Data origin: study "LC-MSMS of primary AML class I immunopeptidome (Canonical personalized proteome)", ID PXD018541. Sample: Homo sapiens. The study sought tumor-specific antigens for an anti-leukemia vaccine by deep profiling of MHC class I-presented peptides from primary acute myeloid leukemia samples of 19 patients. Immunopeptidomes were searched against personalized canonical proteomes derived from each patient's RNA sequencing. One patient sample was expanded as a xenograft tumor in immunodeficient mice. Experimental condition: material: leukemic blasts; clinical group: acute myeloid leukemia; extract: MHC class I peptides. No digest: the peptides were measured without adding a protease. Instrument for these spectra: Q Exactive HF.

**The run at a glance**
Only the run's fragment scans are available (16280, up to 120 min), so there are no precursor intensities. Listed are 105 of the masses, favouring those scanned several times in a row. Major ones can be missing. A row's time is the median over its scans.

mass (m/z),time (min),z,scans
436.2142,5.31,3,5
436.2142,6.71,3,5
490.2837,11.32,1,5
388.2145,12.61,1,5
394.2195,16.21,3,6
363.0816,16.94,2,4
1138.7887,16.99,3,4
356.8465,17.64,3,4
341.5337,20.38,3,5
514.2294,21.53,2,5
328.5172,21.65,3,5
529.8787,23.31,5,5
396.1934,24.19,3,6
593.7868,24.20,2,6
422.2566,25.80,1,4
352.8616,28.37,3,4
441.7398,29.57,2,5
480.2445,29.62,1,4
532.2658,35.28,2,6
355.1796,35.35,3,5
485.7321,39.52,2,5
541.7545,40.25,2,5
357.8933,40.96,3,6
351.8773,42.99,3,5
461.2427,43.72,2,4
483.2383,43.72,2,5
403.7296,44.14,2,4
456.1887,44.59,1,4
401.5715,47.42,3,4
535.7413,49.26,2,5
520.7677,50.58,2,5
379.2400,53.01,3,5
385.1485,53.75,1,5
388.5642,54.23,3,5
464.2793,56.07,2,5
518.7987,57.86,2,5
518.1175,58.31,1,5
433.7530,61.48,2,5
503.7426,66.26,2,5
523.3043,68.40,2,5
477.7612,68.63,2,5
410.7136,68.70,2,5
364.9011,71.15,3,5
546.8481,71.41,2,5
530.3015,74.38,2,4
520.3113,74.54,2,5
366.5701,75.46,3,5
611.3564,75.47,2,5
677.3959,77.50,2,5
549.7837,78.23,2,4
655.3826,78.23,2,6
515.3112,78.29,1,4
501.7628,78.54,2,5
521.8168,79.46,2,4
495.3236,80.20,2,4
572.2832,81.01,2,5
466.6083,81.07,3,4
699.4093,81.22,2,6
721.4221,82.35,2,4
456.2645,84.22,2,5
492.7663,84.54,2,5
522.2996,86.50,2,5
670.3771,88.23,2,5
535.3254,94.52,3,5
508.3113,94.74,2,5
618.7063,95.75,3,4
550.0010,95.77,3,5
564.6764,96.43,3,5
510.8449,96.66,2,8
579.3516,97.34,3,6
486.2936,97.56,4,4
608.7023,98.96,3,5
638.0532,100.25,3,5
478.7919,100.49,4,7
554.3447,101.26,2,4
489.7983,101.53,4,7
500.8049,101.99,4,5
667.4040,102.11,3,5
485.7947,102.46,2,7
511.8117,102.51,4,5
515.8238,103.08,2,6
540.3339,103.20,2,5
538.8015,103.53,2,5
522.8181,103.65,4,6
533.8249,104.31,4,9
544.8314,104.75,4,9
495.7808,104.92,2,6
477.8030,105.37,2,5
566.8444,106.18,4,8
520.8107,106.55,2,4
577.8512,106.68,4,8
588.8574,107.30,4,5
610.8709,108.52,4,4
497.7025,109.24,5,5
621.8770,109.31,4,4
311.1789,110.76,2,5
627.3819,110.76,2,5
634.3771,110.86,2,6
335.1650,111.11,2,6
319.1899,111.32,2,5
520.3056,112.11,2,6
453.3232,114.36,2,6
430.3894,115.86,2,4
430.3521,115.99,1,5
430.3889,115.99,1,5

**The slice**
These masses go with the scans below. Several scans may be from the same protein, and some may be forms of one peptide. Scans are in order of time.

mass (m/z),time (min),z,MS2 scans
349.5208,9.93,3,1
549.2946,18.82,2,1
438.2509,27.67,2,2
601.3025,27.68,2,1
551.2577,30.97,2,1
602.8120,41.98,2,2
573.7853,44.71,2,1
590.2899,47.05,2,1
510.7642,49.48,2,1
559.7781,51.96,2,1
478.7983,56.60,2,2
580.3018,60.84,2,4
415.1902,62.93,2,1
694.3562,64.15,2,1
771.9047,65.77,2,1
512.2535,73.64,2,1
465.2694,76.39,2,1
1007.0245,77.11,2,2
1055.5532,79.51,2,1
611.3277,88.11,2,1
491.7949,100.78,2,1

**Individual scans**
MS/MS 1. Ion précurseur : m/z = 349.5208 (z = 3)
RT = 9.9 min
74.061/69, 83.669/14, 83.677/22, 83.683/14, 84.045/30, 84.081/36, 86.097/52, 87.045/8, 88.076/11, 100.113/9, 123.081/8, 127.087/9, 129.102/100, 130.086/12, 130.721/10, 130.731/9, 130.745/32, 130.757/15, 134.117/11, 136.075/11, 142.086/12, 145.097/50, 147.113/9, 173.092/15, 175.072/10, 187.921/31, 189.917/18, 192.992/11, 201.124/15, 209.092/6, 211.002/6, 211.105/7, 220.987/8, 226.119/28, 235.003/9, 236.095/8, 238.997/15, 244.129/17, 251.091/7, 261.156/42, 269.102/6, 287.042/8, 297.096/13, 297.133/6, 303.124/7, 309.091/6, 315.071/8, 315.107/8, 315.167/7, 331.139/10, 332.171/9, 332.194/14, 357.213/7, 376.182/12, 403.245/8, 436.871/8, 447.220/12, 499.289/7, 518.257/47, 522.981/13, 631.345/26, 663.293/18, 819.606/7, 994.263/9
Candidate: TADKIAADNK
Assignment confidence: 0.99
From: Immunoglobulin G-binding protein A (spa, P38507, Staphylococcus aureus), a common contaminant
Annotated peaks:
m/z 74.061: y_1++
m/z 84.081: imm(K-NH3)
m/z 86.097: imm(L/I)
m/z 129.102: y_1-H2O
m/z 130.086: y_1-NH3
m/z 145.097: a_2
m/z 147.113: y_1
m/z 173.092: b_2
m/z 244.129: y_2-NH3
m/z 261.156: y_2
m/z 315.167: internal-ADK
m/z 357.213: internal-DKI
m/z 376.182: y_3
m/z 447.220: y_4
m/z 518.257: y_5
m/z 631.345: y_6

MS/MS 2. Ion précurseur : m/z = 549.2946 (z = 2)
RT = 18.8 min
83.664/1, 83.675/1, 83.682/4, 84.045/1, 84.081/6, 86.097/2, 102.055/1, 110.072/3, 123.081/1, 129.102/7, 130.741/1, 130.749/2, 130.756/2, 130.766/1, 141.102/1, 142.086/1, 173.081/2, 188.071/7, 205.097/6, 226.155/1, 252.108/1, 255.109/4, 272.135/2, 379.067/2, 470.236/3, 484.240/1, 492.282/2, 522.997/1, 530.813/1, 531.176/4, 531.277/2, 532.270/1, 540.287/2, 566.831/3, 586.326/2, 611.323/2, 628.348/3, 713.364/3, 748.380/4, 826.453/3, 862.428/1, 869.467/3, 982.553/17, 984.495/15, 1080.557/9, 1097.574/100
Candidate: DRLSRHNSI
Assignment confidence: 0.99
From: E3 ubiquitin-protein ligase RNF38 (RNF38, Q9H0F5)
Annotated peaks:
m/z 86.097: imm(L/I)
m/z 110.072: imm(H)
m/z 255.109: b_2-NH3
m/z 272.135: b_2
m/z 470.236: y_4
m/z 540.287: parent-H2O++
m/z 611.323: b_5-NH3
m/z 628.348: b_5
m/z 713.364: y_6
m/z 748.380: b_6-NH3
m/z 826.453: y_7
m/z 862.428: b_7-NH3
m/z 982.553: y_8
m/z 1097.574: parent

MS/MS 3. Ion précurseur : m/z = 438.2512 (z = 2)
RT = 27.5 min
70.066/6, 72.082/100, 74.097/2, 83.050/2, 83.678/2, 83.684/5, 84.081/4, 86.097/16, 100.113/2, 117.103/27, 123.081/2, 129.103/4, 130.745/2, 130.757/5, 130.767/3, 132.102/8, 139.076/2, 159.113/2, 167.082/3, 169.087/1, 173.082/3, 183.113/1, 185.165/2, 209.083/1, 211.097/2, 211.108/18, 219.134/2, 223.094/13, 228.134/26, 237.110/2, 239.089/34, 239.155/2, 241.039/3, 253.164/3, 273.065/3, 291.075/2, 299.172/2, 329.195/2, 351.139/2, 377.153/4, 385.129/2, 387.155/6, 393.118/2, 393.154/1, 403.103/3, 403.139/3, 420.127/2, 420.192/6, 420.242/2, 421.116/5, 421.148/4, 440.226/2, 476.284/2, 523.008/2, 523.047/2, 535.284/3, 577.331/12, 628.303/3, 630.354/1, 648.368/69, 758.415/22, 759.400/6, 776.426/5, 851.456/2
Candidate: VQATRTSL
Assignment confidence: 0.99
From: Activating transcription factor 7-interacting protein 1 (ATF7IP, Q6VMQ6)
Annotated peaks:
m/z 72.082: imm(V)
m/z 86.097: imm(L/I)
m/z 132.102: y_1
m/z 211.108: b_2-NH3
m/z 219.134: y_2
m/z 228.134: b_2
m/z 299.172: b_3
m/z 329.195: internal-ATR
m/z 476.284: y_4
m/z 577.331: y_5
m/z 630.354: y_6-H2O
m/z 648.368: y_6
m/z 758.415: y_7-H2O
m/z 759.400: y_7-NH3
m/z 776.426: y_7

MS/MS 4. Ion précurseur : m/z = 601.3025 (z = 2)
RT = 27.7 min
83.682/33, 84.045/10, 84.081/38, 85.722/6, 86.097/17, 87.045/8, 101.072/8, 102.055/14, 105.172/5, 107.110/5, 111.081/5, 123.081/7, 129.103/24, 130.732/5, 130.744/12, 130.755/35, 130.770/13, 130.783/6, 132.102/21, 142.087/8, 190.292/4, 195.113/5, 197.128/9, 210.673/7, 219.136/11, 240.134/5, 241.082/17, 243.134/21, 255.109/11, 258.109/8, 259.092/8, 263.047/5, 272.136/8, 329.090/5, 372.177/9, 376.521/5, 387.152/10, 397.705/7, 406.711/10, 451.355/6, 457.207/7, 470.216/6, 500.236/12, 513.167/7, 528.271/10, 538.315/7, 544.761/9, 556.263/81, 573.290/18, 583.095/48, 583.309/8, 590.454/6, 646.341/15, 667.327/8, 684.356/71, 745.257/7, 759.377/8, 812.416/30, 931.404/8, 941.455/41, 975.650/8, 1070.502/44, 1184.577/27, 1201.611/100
Candidate: DRFHKQEEL
Assignment confidence: 0.99
From: Intermembrane lipid transfer protein VPS13D (VPS13D, Q5THJ4)
Annotated peaks:
m/z 84.045: imm(E-H2O)
m/z 84.081: imm(K-NH3)
m/z 86.097: imm(L/I)
m/z 101.072: imm(Q)
m/z 102.055: imm(E)
m/z 132.102: y_1
m/z 243.134: y_2-H2O
m/z 255.109: b_2-NH3
m/z 272.136: b_2
m/z 372.177: y_3-H2O
m/z 387.152: internal-QEE
m/z 397.705: b_6-H2O++
m/z 406.711: b_6++
m/z 500.236: y_4-H2O
m/z 528.271: a_4
m/z 556.263: b_4
m/z 646.341: y_5
m/z 667.327: b_5-NH3
m/z 684.356: b_5
m/z 812.416: b_6
m/z 941.455: b_7
m/z 1070.502: b_8

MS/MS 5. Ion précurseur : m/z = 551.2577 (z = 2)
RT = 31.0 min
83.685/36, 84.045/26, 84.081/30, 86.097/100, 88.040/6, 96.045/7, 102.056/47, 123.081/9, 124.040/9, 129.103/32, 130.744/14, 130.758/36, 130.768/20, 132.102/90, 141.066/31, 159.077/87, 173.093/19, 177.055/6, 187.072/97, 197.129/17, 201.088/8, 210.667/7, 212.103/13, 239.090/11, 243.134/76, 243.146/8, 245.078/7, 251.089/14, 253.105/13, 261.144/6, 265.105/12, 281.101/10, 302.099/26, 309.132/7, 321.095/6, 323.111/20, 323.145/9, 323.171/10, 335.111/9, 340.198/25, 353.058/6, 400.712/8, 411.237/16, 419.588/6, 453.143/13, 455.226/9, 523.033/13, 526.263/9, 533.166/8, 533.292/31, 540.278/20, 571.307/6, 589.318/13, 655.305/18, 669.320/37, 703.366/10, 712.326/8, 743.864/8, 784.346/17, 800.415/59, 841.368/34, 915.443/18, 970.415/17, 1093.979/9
Candidate: GEDPNKAEEL
Assignment confidence: 0.99
From: Cytoplasmic 60S subunit biogenesis factor ZNF622 (ZNF622, Q969S3)
Annotated peaks:
m/z 84.045: imm(E-H2O)
m/z 84.081: imm(K-NH3)
m/z 86.097: imm(L/I)
m/z 88.040: imm(D)
m/z 102.056: imm(E)
m/z 132.102: y_1
m/z 159.077: a_2
m/z 173.093: internal-AE-CO
m/z 187.072: b_2
m/z 201.088: internal-AE
m/z 212.103: internal-PN
m/z 243.134: y_2-H2O
m/z 243.146: internal-NK
m/z 245.078: internal-ED
m/z 261.144: y_2
m/z 302.099: b_3
m/z 340.198: internal-PNK
m/z 400.712: y_7++
m/z 411.237: internal-PNKA
m/z 455.226: internal-DPNK
m/z 540.278: internal-PNKAE
m/z 571.307: y_5-H2O
m/z 589.318: y_5
m/z 669.320: internal-PNKAEE
m/z 703.366: y_6
m/z 712.326: b_7
m/z 800.415: y_7
m/z 841.368: b_8
m/z 915.443: y_8
m/z 970.415: b_9

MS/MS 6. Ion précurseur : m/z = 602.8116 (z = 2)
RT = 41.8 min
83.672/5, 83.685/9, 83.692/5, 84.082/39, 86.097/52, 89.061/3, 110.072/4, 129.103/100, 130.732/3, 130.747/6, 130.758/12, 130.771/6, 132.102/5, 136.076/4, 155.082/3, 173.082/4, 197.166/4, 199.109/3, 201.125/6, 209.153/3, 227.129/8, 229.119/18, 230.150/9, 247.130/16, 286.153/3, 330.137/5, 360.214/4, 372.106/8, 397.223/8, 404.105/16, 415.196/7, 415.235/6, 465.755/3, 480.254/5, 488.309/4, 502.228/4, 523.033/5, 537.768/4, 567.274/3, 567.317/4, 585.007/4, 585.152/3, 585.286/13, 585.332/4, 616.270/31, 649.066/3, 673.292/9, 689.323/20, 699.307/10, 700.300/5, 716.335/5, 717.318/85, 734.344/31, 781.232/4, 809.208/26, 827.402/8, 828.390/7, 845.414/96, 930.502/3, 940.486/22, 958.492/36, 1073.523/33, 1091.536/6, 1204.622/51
Candidate: REESNTKIDL
Assignment confidence: 0.99
From: Vigilin (HDLBP, Q00341)
Annotated peaks:
m/z 84.082: imm(K-NH3)
m/z 86.097: imm(L/I)
m/z 132.102: y_1
m/z 229.119: y_2-H2O
m/z 230.150: internal-TK
m/z 247.130: y_2
m/z 286.153: b_2
m/z 360.214: y_3
m/z 415.196: b_3
m/z 488.309: y_4
m/z 502.228: b_4
m/z 616.270: b_5
m/z 689.323: a_6
m/z 699.307: b_6-H2O
m/z 717.318: b_6
m/z 827.402: b_7-H2O
m/z 828.390: b_7-NH3
m/z 845.414: b_7
m/z 930.502: a_8
m/z 940.486: b_8-H2O
m/z 958.492: b_8
m/z 1073.523: b_9
m/z 1204.622: parent

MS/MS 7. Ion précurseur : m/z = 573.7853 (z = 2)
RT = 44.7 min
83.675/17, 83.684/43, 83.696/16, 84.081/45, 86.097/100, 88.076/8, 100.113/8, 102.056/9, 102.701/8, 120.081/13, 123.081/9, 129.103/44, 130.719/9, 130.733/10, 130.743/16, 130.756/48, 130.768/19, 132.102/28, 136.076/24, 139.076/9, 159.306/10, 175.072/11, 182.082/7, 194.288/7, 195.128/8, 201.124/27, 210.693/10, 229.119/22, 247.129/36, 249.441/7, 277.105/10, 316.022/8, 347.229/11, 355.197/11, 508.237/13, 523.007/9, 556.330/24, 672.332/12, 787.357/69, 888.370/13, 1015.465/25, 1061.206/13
Candidate: KEREEDIDL
Assignment confidence: 0.98
From: Phosphatidylinositol 3-kinase regulatory subunit alpha (PIK3R1, P27986)
Annotated peaks:
m/z 84.081: imm(K-NH3)
m/z 86.097: imm(L/I)
m/z 102.056: imm(E)
m/z 132.102: y_1
m/z 229.119: y_2-H2O
m/z 247.129: y_2
m/z 508.237: b_8++
m/z 672.332: b_5
m/z 787.357: b_6
m/z 1015.465: b_8

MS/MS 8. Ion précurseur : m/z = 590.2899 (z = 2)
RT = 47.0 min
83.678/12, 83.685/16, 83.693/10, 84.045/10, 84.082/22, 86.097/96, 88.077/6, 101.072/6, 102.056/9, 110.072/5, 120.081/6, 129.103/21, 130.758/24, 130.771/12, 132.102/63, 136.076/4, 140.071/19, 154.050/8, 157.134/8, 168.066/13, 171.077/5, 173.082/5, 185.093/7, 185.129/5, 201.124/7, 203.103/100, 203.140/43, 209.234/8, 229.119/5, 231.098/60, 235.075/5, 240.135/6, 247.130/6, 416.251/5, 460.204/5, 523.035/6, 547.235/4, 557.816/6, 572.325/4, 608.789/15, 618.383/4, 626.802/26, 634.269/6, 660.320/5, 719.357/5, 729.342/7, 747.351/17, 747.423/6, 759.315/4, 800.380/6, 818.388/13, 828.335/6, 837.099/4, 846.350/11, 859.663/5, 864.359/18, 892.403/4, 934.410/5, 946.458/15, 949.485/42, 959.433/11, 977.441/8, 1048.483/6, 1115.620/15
Candidate: TESDEKSSIAL
Assignment confidence: 0.99
From: AT-rich interactive domain-containing protein 1B (ARID1B, Q8NFD5)
Annotated peaks:
m/z 84.045: imm(E-H2O)
m/z 84.082: imm(K-NH3)
m/z 86.097: imm(L/I)
m/z 102.056: imm(E)
m/z 132.102: y_1
m/z 185.129: y_2-H2O
m/z 201.124: internal-SI
m/z 203.103: a_2
m/z 203.140: y_2
m/z 231.098: b_2
m/z 416.251: internal-KSSI
m/z 460.204: internal-SDEK
m/z 618.383: y_6
m/z 747.423: y_7
m/z 759.315: b_7-H2O
m/z 846.350: b_8-H2O
m/z 864.359: b_8
m/z 949.485: y_9
m/z 959.433: b_9-H2O
m/z 977.441: b_9
m/z 1048.483: b_10

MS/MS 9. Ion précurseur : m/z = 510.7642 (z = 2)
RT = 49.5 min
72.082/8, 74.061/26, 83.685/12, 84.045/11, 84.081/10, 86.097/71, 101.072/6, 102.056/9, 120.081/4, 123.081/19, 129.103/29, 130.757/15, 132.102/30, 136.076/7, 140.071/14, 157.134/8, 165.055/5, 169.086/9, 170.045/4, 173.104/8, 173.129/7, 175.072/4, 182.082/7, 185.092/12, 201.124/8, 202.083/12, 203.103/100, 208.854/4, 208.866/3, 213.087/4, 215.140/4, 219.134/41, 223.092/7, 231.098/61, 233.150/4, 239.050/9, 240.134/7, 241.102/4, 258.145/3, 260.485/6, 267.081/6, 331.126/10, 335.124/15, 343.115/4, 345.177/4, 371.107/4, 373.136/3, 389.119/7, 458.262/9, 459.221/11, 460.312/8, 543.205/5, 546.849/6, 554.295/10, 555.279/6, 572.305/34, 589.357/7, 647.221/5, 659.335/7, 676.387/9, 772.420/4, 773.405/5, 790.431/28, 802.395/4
Candidate: TENSEKISL
Assignment confidence: 0.99
From: Tripeptidyl-peptidase 2 (TPP2, P29144)
Annotated peaks:
m/z 74.061: a_1
m/z 84.045: imm(E-H2O)
m/z 84.081: imm(K-NH3)
m/z 86.097: imm(L/I)
m/z 102.056: imm(E)
m/z 132.102: y_1
m/z 201.124: y_2-H2O
m/z 202.083: internal-NS
m/z 203.103: a_2
m/z 213.087: b_2-H2O
m/z 219.134: y_2
m/z 231.098: b_2
m/z 240.134: internal-EK-H2O
m/z 258.145: internal-EK
m/z 331.126: internal-ENS
m/z 345.177: internal-SEK
m/z 458.262: internal-SEKI
m/z 459.221: internal-NSEK
m/z 460.312: y_4
m/z 543.205: b_5-H2O
m/z 589.357: y_5
m/z 676.387: y_6
m/z 772.420: y_7-H2O
m/z 773.405: y_7-NH3
m/z 790.431: y_7
m/z 802.395: b_7

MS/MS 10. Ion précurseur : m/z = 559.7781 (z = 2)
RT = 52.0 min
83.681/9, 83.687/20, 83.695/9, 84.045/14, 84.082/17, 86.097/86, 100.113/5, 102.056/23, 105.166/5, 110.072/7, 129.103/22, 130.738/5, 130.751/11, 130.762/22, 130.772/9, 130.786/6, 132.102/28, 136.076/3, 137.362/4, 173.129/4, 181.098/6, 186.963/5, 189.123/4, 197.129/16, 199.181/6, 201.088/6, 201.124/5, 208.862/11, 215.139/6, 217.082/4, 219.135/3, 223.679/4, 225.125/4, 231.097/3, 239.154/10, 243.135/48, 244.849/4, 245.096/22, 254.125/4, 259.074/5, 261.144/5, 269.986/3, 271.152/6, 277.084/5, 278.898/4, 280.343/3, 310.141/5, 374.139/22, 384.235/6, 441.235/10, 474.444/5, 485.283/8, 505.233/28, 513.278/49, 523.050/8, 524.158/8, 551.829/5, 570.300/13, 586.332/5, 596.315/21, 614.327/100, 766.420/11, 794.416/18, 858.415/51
Candidate: NRLETPM[Oxidation]EL
Assignment confidence: 0.99
From: Intermembrane lipid transfer protein VPS13D (VPS13D, Q5THJ4)
Annotated peaks:
m/z 84.045: imm(E-H2O)
m/z 86.097: imm(L/I)
m/z 102.056: imm(E)
m/z 132.102: y_1
m/z 231.097: internal-ET
m/z 243.135: y_2-H2O
m/z 245.096: internal-PM[Oxidation]
m/z 254.125: b_2-NH3
m/z 259.074: internal-M[Oxidation]E-H2O
m/z 261.144: y_2
m/z 271.152: b_2
m/z 277.084: internal-M[Oxidation]E
m/z 374.139: internal-PM[Oxidation]E
m/z 384.235: b_3
m/z 441.235: y_4-CH4SO
m/z 485.283: a_4
m/z 505.233: y_4
m/z 513.278: b_4
m/z 586.332: a_5
m/z 596.315: b_5-H2O
m/z 614.327: b_5
m/z 794.416: b_7-CH4SO
m/z 858.415: b_7

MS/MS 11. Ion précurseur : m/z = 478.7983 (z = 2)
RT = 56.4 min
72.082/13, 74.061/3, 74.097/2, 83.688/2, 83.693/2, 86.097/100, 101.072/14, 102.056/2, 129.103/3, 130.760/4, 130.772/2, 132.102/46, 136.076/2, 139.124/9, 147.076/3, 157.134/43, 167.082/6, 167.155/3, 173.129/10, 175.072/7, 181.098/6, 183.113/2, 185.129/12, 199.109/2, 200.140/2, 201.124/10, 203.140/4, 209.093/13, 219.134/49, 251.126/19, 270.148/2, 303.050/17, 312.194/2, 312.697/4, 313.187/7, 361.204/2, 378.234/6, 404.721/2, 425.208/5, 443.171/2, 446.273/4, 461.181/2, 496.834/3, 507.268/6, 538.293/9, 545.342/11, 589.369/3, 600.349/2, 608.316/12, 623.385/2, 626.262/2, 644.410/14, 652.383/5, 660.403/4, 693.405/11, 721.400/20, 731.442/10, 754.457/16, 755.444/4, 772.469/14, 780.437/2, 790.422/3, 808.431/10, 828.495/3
Candidate: AIQVVRSAL
Assignment confidence: 0.99
From: Ribosome quality control complex subunit NEMF (NEMF, O60524)
Annotated peaks:
m/z 72.082: imm(V)
m/z 86.097: imm(L/I)
m/z 101.072: imm(Q)
m/z 132.102: y_1
m/z 157.134: a_2
m/z 185.129: b_2
m/z 203.140: y_2
m/z 313.187: b_3
m/z 446.273: y_4
m/z 545.342: y_5
m/z 644.410: y_6
m/z 754.457: b_7
m/z 755.444: y_7-NH3
m/z 772.469: y_7

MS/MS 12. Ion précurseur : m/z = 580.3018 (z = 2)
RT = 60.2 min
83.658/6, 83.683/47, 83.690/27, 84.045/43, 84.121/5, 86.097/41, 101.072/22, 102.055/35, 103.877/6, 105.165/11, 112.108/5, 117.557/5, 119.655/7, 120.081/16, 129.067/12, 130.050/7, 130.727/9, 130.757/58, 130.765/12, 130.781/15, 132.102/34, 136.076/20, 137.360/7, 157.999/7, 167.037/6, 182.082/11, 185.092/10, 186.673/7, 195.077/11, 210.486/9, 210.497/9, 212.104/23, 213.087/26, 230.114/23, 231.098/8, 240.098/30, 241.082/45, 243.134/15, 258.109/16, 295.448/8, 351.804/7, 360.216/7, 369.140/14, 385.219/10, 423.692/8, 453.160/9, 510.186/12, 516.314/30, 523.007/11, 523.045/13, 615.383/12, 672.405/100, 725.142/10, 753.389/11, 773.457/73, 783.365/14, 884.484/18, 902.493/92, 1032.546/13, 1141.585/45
Candidate: QEETGVRVEL
Assignment confidence: 0.99
From: Serine/threonine-protein kinase WNK1 (WNK1, Q9H4A3)
Annotated peaks:
m/z 84.045: imm(E-H2O)
m/z 86.097: imm(L/I)
m/z 101.072: a_1
m/z 102.055: imm(E)
m/z 132.102: y_1
m/z 213.087: internal-ET-H2O
m/z 230.114: a_2
m/z 231.098: internal-ET
m/z 240.098: b_2-H2O
m/z 241.082: b_2-NH3
m/z 243.134: y_2-H2O
m/z 258.109: b_2
m/z 360.216: y_3
m/z 369.140: b_3-H2O
m/z 385.219: internal-RVE
m/z 516.314: y_4
m/z 615.383: y_5
m/z 672.405: y_6
m/z 773.457: y_7
m/z 783.365: b_7-NH3
m/z 884.484: y_8-H2O
m/z 902.493: y_8

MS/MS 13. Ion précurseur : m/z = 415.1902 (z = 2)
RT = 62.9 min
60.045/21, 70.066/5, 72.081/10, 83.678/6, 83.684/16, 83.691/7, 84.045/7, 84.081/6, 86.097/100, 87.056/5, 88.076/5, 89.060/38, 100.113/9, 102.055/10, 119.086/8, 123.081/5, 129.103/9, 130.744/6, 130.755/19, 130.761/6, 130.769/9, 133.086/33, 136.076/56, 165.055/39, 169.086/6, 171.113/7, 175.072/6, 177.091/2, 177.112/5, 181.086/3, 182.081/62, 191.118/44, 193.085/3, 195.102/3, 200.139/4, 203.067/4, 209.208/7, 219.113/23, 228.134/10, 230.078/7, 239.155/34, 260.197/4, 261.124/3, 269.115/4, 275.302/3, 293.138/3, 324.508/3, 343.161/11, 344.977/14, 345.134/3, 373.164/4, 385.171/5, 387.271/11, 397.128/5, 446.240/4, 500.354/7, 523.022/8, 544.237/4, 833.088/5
Candidate: unknown

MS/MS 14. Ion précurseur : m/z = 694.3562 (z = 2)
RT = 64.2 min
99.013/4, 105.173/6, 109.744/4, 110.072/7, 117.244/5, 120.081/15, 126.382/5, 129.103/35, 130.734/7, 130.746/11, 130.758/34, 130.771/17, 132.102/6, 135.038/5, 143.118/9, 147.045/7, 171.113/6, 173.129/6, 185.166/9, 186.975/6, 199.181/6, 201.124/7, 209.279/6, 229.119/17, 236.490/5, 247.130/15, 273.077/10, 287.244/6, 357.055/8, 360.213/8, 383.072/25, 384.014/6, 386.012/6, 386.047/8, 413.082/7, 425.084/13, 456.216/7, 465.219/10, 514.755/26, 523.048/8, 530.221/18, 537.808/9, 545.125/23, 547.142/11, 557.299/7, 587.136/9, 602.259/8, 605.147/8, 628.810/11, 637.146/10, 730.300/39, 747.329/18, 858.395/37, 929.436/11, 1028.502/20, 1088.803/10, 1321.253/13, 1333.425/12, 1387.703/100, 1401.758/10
Candidate: REEDAEKAVIDL
Assignment confidence: 0.99
From: Splicing factor U2AF 35 kDa subunit (U2AF1, Q01081)
Annotated peaks:
m/z 132.102: y_1
m/z 229.119: y_2-H2O
m/z 247.130: y_2
m/z 360.213: y_3
m/z 456.216: b_8-H2O++
m/z 465.219: b_8++
m/z 514.755: b_9++
m/z 530.221: b_4
m/z 628.810: b_11++
m/z 730.300: b_6
m/z 858.395: b_7
m/z 929.436: b_8
m/z 1028.502: b_9
m/z 1387.703: parent

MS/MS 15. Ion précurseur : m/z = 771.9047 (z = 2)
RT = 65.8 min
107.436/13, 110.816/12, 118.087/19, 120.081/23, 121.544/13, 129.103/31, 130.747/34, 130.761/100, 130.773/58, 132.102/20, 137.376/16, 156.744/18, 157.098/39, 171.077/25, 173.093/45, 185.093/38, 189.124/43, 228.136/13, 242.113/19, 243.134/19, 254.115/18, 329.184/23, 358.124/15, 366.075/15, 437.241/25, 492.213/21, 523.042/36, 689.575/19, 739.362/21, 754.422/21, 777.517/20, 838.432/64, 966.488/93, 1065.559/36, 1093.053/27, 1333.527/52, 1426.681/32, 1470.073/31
Candidate: SPPEINTVQVTSTAV
Assignment confidence: 0.99
From: Kappa-casein (CSN3, P02668, Bos taurus), a common contaminant
Annotated peaks:
m/z 118.087: y_1
m/z 157.098: a_2
m/z 185.093: b_2
m/z 189.124: y_2
m/z 329.184: internal-INT
m/z 437.241: internal-PPEI
m/z 739.362: b_7
m/z 838.432: b_8
m/z 966.488: b_9
m/z 1065.559: b_10

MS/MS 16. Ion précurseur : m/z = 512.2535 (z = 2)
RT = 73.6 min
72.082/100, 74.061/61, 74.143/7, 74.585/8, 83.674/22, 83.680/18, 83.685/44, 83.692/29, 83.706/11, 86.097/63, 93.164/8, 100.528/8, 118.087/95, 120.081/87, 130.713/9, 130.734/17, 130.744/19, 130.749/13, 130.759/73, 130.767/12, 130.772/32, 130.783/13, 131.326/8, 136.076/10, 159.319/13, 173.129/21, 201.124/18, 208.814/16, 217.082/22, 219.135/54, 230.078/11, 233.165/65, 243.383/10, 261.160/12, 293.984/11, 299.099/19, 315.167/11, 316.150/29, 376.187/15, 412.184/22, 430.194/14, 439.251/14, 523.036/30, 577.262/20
Candidate: FLDNSLDTV
Assignment confidence: 0.85
From: Spartin (SPART, Q8N0X7)
Annotated peaks:
m/z 72.082: imm(V)
m/z 74.061: imm(T)
m/z 86.097: imm(L/I)
m/z 118.087: y_1
m/z 120.081: imm(F)
m/z 201.124: y_2-H2O
m/z 217.082: internal-DT
m/z 219.135: y_2
m/z 230.078: internal-DN
m/z 233.165: a_2
m/z 261.160: b_2
m/z 315.167: internal-NSL
m/z 316.150: y_3-H2O
m/z 376.187: b_3
m/z 430.194: internal-LDNS
m/z 577.262: b_5

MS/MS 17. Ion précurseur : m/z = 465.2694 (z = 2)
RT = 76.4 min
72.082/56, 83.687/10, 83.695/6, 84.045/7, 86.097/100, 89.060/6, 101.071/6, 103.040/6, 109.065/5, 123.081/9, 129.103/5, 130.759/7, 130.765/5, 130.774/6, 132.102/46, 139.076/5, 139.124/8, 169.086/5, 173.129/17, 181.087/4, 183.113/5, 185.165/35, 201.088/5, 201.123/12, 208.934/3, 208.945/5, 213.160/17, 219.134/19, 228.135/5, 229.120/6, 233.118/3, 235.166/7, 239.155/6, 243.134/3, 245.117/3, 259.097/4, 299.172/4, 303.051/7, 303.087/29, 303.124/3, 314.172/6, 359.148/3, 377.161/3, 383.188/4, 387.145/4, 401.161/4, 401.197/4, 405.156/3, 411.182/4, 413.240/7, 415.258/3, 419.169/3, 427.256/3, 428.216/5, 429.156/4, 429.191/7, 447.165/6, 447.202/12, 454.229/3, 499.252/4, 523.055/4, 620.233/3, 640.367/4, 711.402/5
Candidate: VLAELNASL
Assignment confidence: 0.98
From: Ribosome quality control complex subunit NEMF (NEMF, O60524)
Annotated peaks:
m/z 72.082: imm(V)
m/z 84.045: imm(E-H2O)
m/z 86.097: imm(L/I)
m/z 132.102: y_1
m/z 185.165: a_2
m/z 201.088: internal-AE
m/z 201.123: y_2-H2O
m/z 213.160: b_2
m/z 219.134: y_2
m/z 228.135: internal-LN
m/z 243.134: internal-EL
m/z 299.172: internal-LNA
m/z 314.172: internal-LAE
m/z 413.240: b_4
m/z 427.256: internal-LAEL
m/z 428.216: internal-AELN
m/z 640.367: b_6
m/z 711.402: b_7

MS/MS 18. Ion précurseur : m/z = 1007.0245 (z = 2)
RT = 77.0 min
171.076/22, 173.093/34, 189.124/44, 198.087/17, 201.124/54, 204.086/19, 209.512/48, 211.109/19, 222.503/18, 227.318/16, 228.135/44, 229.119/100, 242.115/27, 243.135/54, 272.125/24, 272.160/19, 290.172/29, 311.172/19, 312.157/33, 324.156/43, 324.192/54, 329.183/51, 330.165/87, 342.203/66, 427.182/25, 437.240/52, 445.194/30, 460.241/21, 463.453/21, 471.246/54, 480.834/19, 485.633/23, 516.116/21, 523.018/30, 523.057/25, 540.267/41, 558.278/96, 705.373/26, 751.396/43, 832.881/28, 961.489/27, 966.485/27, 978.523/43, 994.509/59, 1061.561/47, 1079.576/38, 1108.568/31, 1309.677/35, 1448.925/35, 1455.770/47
Candidate: EVIESPPEINTVQVTSTAV
Assignment confidence: 0.99
From: Kappa-casein (CSN3, P02668, Bos taurus), a common contaminant
Annotated peaks:
m/z 173.093: internal-TA
m/z 189.124: y_2
m/z 201.124: a_2
m/z 211.109: b_2-H2O
m/z 228.135: internal-IN
m/z 229.119: b_2
m/z 243.135: internal-IE
m/z 272.160: y_3-H2O
m/z 290.172: y_3
m/z 311.172: internal-INT-H2O
m/z 312.157: internal-IES-H2O
m/z 324.156: internal-PPE
m/z 324.192: b_3-H2O
m/z 329.183: internal-INT
m/z 330.165: internal-IES
m/z 342.203: b_3
m/z 437.240: internal-PPEI
m/z 460.241: y_5-H2O
m/z 471.246: b_4
m/z 540.267: b_5-H2O
m/z 558.278: b_5
m/z 705.373: y_7
m/z 994.509: b_9
m/z 1455.770: y_14

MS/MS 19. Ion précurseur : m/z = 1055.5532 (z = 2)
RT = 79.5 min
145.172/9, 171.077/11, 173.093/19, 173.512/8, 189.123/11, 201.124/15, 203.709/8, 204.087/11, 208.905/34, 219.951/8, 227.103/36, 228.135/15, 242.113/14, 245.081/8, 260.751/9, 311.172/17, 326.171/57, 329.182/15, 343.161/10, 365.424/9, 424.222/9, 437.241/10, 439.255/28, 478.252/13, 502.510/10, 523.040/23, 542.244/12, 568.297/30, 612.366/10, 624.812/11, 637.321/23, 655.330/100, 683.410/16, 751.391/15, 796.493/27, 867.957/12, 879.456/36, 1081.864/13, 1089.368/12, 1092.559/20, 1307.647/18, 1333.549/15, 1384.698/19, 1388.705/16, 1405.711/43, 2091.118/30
Against scan 18, this peptide measures about 97.06 Da heavier. Recurring here: that scan's y_2. Moved by the same mass: that scan's b_2 to 326.171 (b_3 here), b_3 to 439.255 (b_4 here), b_4 to 568.297 (b_5 here), b_5 to 655.330 (b_6 here).
Candidate: PEVIESPPEINTVQVTSTAV
Assignment confidence: 0.90
From: Kappa-casein (CSN3, P02668, Bos taurus), a common contaminant
Annotated peaks:
m/z 189.123: y_2
m/z 227.103: b_2
m/z 311.172: internal-INT-H2O
m/z 326.171: b_3
m/z 329.182: internal-INT
m/z 437.241: internal-PPEI
m/z 439.255: b_4
m/z 478.252: y_5
m/z 568.297: b_5
m/z 637.321: b_6-H2O
m/z 655.330: b_6
m/z 1388.705: b_13-NH3
m/z 1405.711: b_13

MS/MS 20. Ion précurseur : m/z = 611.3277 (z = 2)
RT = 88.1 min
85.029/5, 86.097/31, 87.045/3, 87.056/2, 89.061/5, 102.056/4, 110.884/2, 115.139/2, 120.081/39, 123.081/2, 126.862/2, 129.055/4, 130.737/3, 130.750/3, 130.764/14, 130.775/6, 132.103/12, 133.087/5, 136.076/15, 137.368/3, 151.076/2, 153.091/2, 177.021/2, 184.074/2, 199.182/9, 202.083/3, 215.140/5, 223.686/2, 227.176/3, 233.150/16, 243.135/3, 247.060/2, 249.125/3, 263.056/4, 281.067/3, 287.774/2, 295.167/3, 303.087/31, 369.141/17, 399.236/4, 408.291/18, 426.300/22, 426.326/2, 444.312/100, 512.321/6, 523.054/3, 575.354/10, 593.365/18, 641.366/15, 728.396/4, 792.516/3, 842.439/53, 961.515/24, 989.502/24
Candidate: RELLESNFTL
Assignment confidence: 0.99
From: PAT complex subunit CCDC47 (CCDC47, Q96A33)
Annotated peaks:
m/z 86.097: imm(L/I)
m/z 87.056: imm(N)
m/z 102.056: imm(E)
m/z 120.081: imm(F)
m/z 132.103: y_1
m/z 215.140: y_2-H2O
m/z 233.150: y_2
m/z 399.236: b_3
m/z 512.321: b_4
m/z 641.366: b_5
m/z 728.396: b_6
m/z 842.439: b_7
m/z 961.515: a_8
m/z 989.502: b_8

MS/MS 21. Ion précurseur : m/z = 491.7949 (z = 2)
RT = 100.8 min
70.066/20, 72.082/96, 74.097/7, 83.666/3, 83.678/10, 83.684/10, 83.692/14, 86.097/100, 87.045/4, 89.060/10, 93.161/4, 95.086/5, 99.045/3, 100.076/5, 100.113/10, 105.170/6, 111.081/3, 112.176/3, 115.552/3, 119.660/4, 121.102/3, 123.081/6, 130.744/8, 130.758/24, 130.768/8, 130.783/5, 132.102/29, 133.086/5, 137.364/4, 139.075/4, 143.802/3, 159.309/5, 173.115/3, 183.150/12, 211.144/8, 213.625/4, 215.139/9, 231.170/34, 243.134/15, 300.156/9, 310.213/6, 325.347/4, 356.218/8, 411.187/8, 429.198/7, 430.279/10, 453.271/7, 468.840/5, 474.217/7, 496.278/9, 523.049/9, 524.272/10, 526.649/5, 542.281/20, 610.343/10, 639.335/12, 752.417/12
Candidate: LEIADPIVL
Assignment confidence: 0.99
From: RING finger protein 145 (RNF145, Q96MT1)
Annotated peaks:
m/z 70.066: imm(P)
m/z 72.082: imm(V)
m/z 86.097: imm(L/I)
m/z 132.102: y_1
m/z 183.150: internal-PI-CO
m/z 211.144: internal-PI
m/z 215.139: a_2
m/z 231.170: y_2
m/z 243.134: b_2
m/z 300.156: internal-IAD
m/z 310.213: internal-PIV
m/z 356.218: b_3
m/z 429.198: internal-EIAD
m/z 524.272: b_5-H2O
m/z 542.281: b_5
m/z 639.335: b_6
m/z 752.417: b_7

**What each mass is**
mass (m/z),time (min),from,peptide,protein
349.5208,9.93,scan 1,TADKIAADNK,"spa of Staphylococcus aureus, a contaminant"
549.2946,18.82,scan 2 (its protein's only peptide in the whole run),DRLSRHNSI,RNF38 (rests on one peptide)
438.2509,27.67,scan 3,VQATRTSL,ATF7IP
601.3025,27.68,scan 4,DRFHKQEEL,VPS13D
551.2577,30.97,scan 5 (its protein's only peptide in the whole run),GEDPNKAEEL,ZNF622 (rests on one peptide)
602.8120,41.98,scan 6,REESNTKIDL,HDLBP
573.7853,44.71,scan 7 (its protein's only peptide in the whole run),KEREEDIDL,PIK3R1 (rests on one peptide)
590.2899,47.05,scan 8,TESDEKSSIAL,ARID1B
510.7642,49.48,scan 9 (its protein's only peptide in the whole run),TENSEKISL,TPP2 (rests on one peptide)
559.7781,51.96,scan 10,NRLETPM[Oxidation]EL,VPS13D
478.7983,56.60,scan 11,AIQVVRSAL,NEMF
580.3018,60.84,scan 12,QEETGVRVEL,WNK1
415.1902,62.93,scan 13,not assigned,-
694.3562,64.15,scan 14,REEDAEKAVIDL,U2AF1
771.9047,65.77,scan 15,SPPEINTVQVTSTAV,"CSN3 of Bos taurus, a contaminant"
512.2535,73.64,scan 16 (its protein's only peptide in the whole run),FLDNSLDTV,SPART (rests on one peptide)
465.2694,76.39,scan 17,VLAELNASL,NEMF
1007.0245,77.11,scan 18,EVIESPPEINTVQVTSTAV,"CSN3 of Bos taurus, a contaminant"
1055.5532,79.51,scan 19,PEVIESPPEINTVQVTSTAV,"CSN3 of Bos taurus, a contaminant"
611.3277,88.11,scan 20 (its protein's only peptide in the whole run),RELLESNFTL,CCDC47 (rests on one peptide)
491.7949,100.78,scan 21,LEIADPIVL,RNF145

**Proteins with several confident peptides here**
- Scans 4 and 10: 2 peptides of Intermembrane lipid transfer protein VPS13D (VPS13D, Q5THJ4). These scans cover residues 394-402 and 3056-3064 of its 4388 residues.
- Scans 11 and 17: 2 peptides of Ribosome quality control complex subunit NEMF (NEMF, O60524). These scans cover residues 13-21 and 361-369 of its 1076 residues.
- Scans 15, 18 and 19: 3 peptides of Kappa-casein (CSN3, P02668, Bos taurus), a common contaminant. These scans cover residues 171-190 of its 190 residues.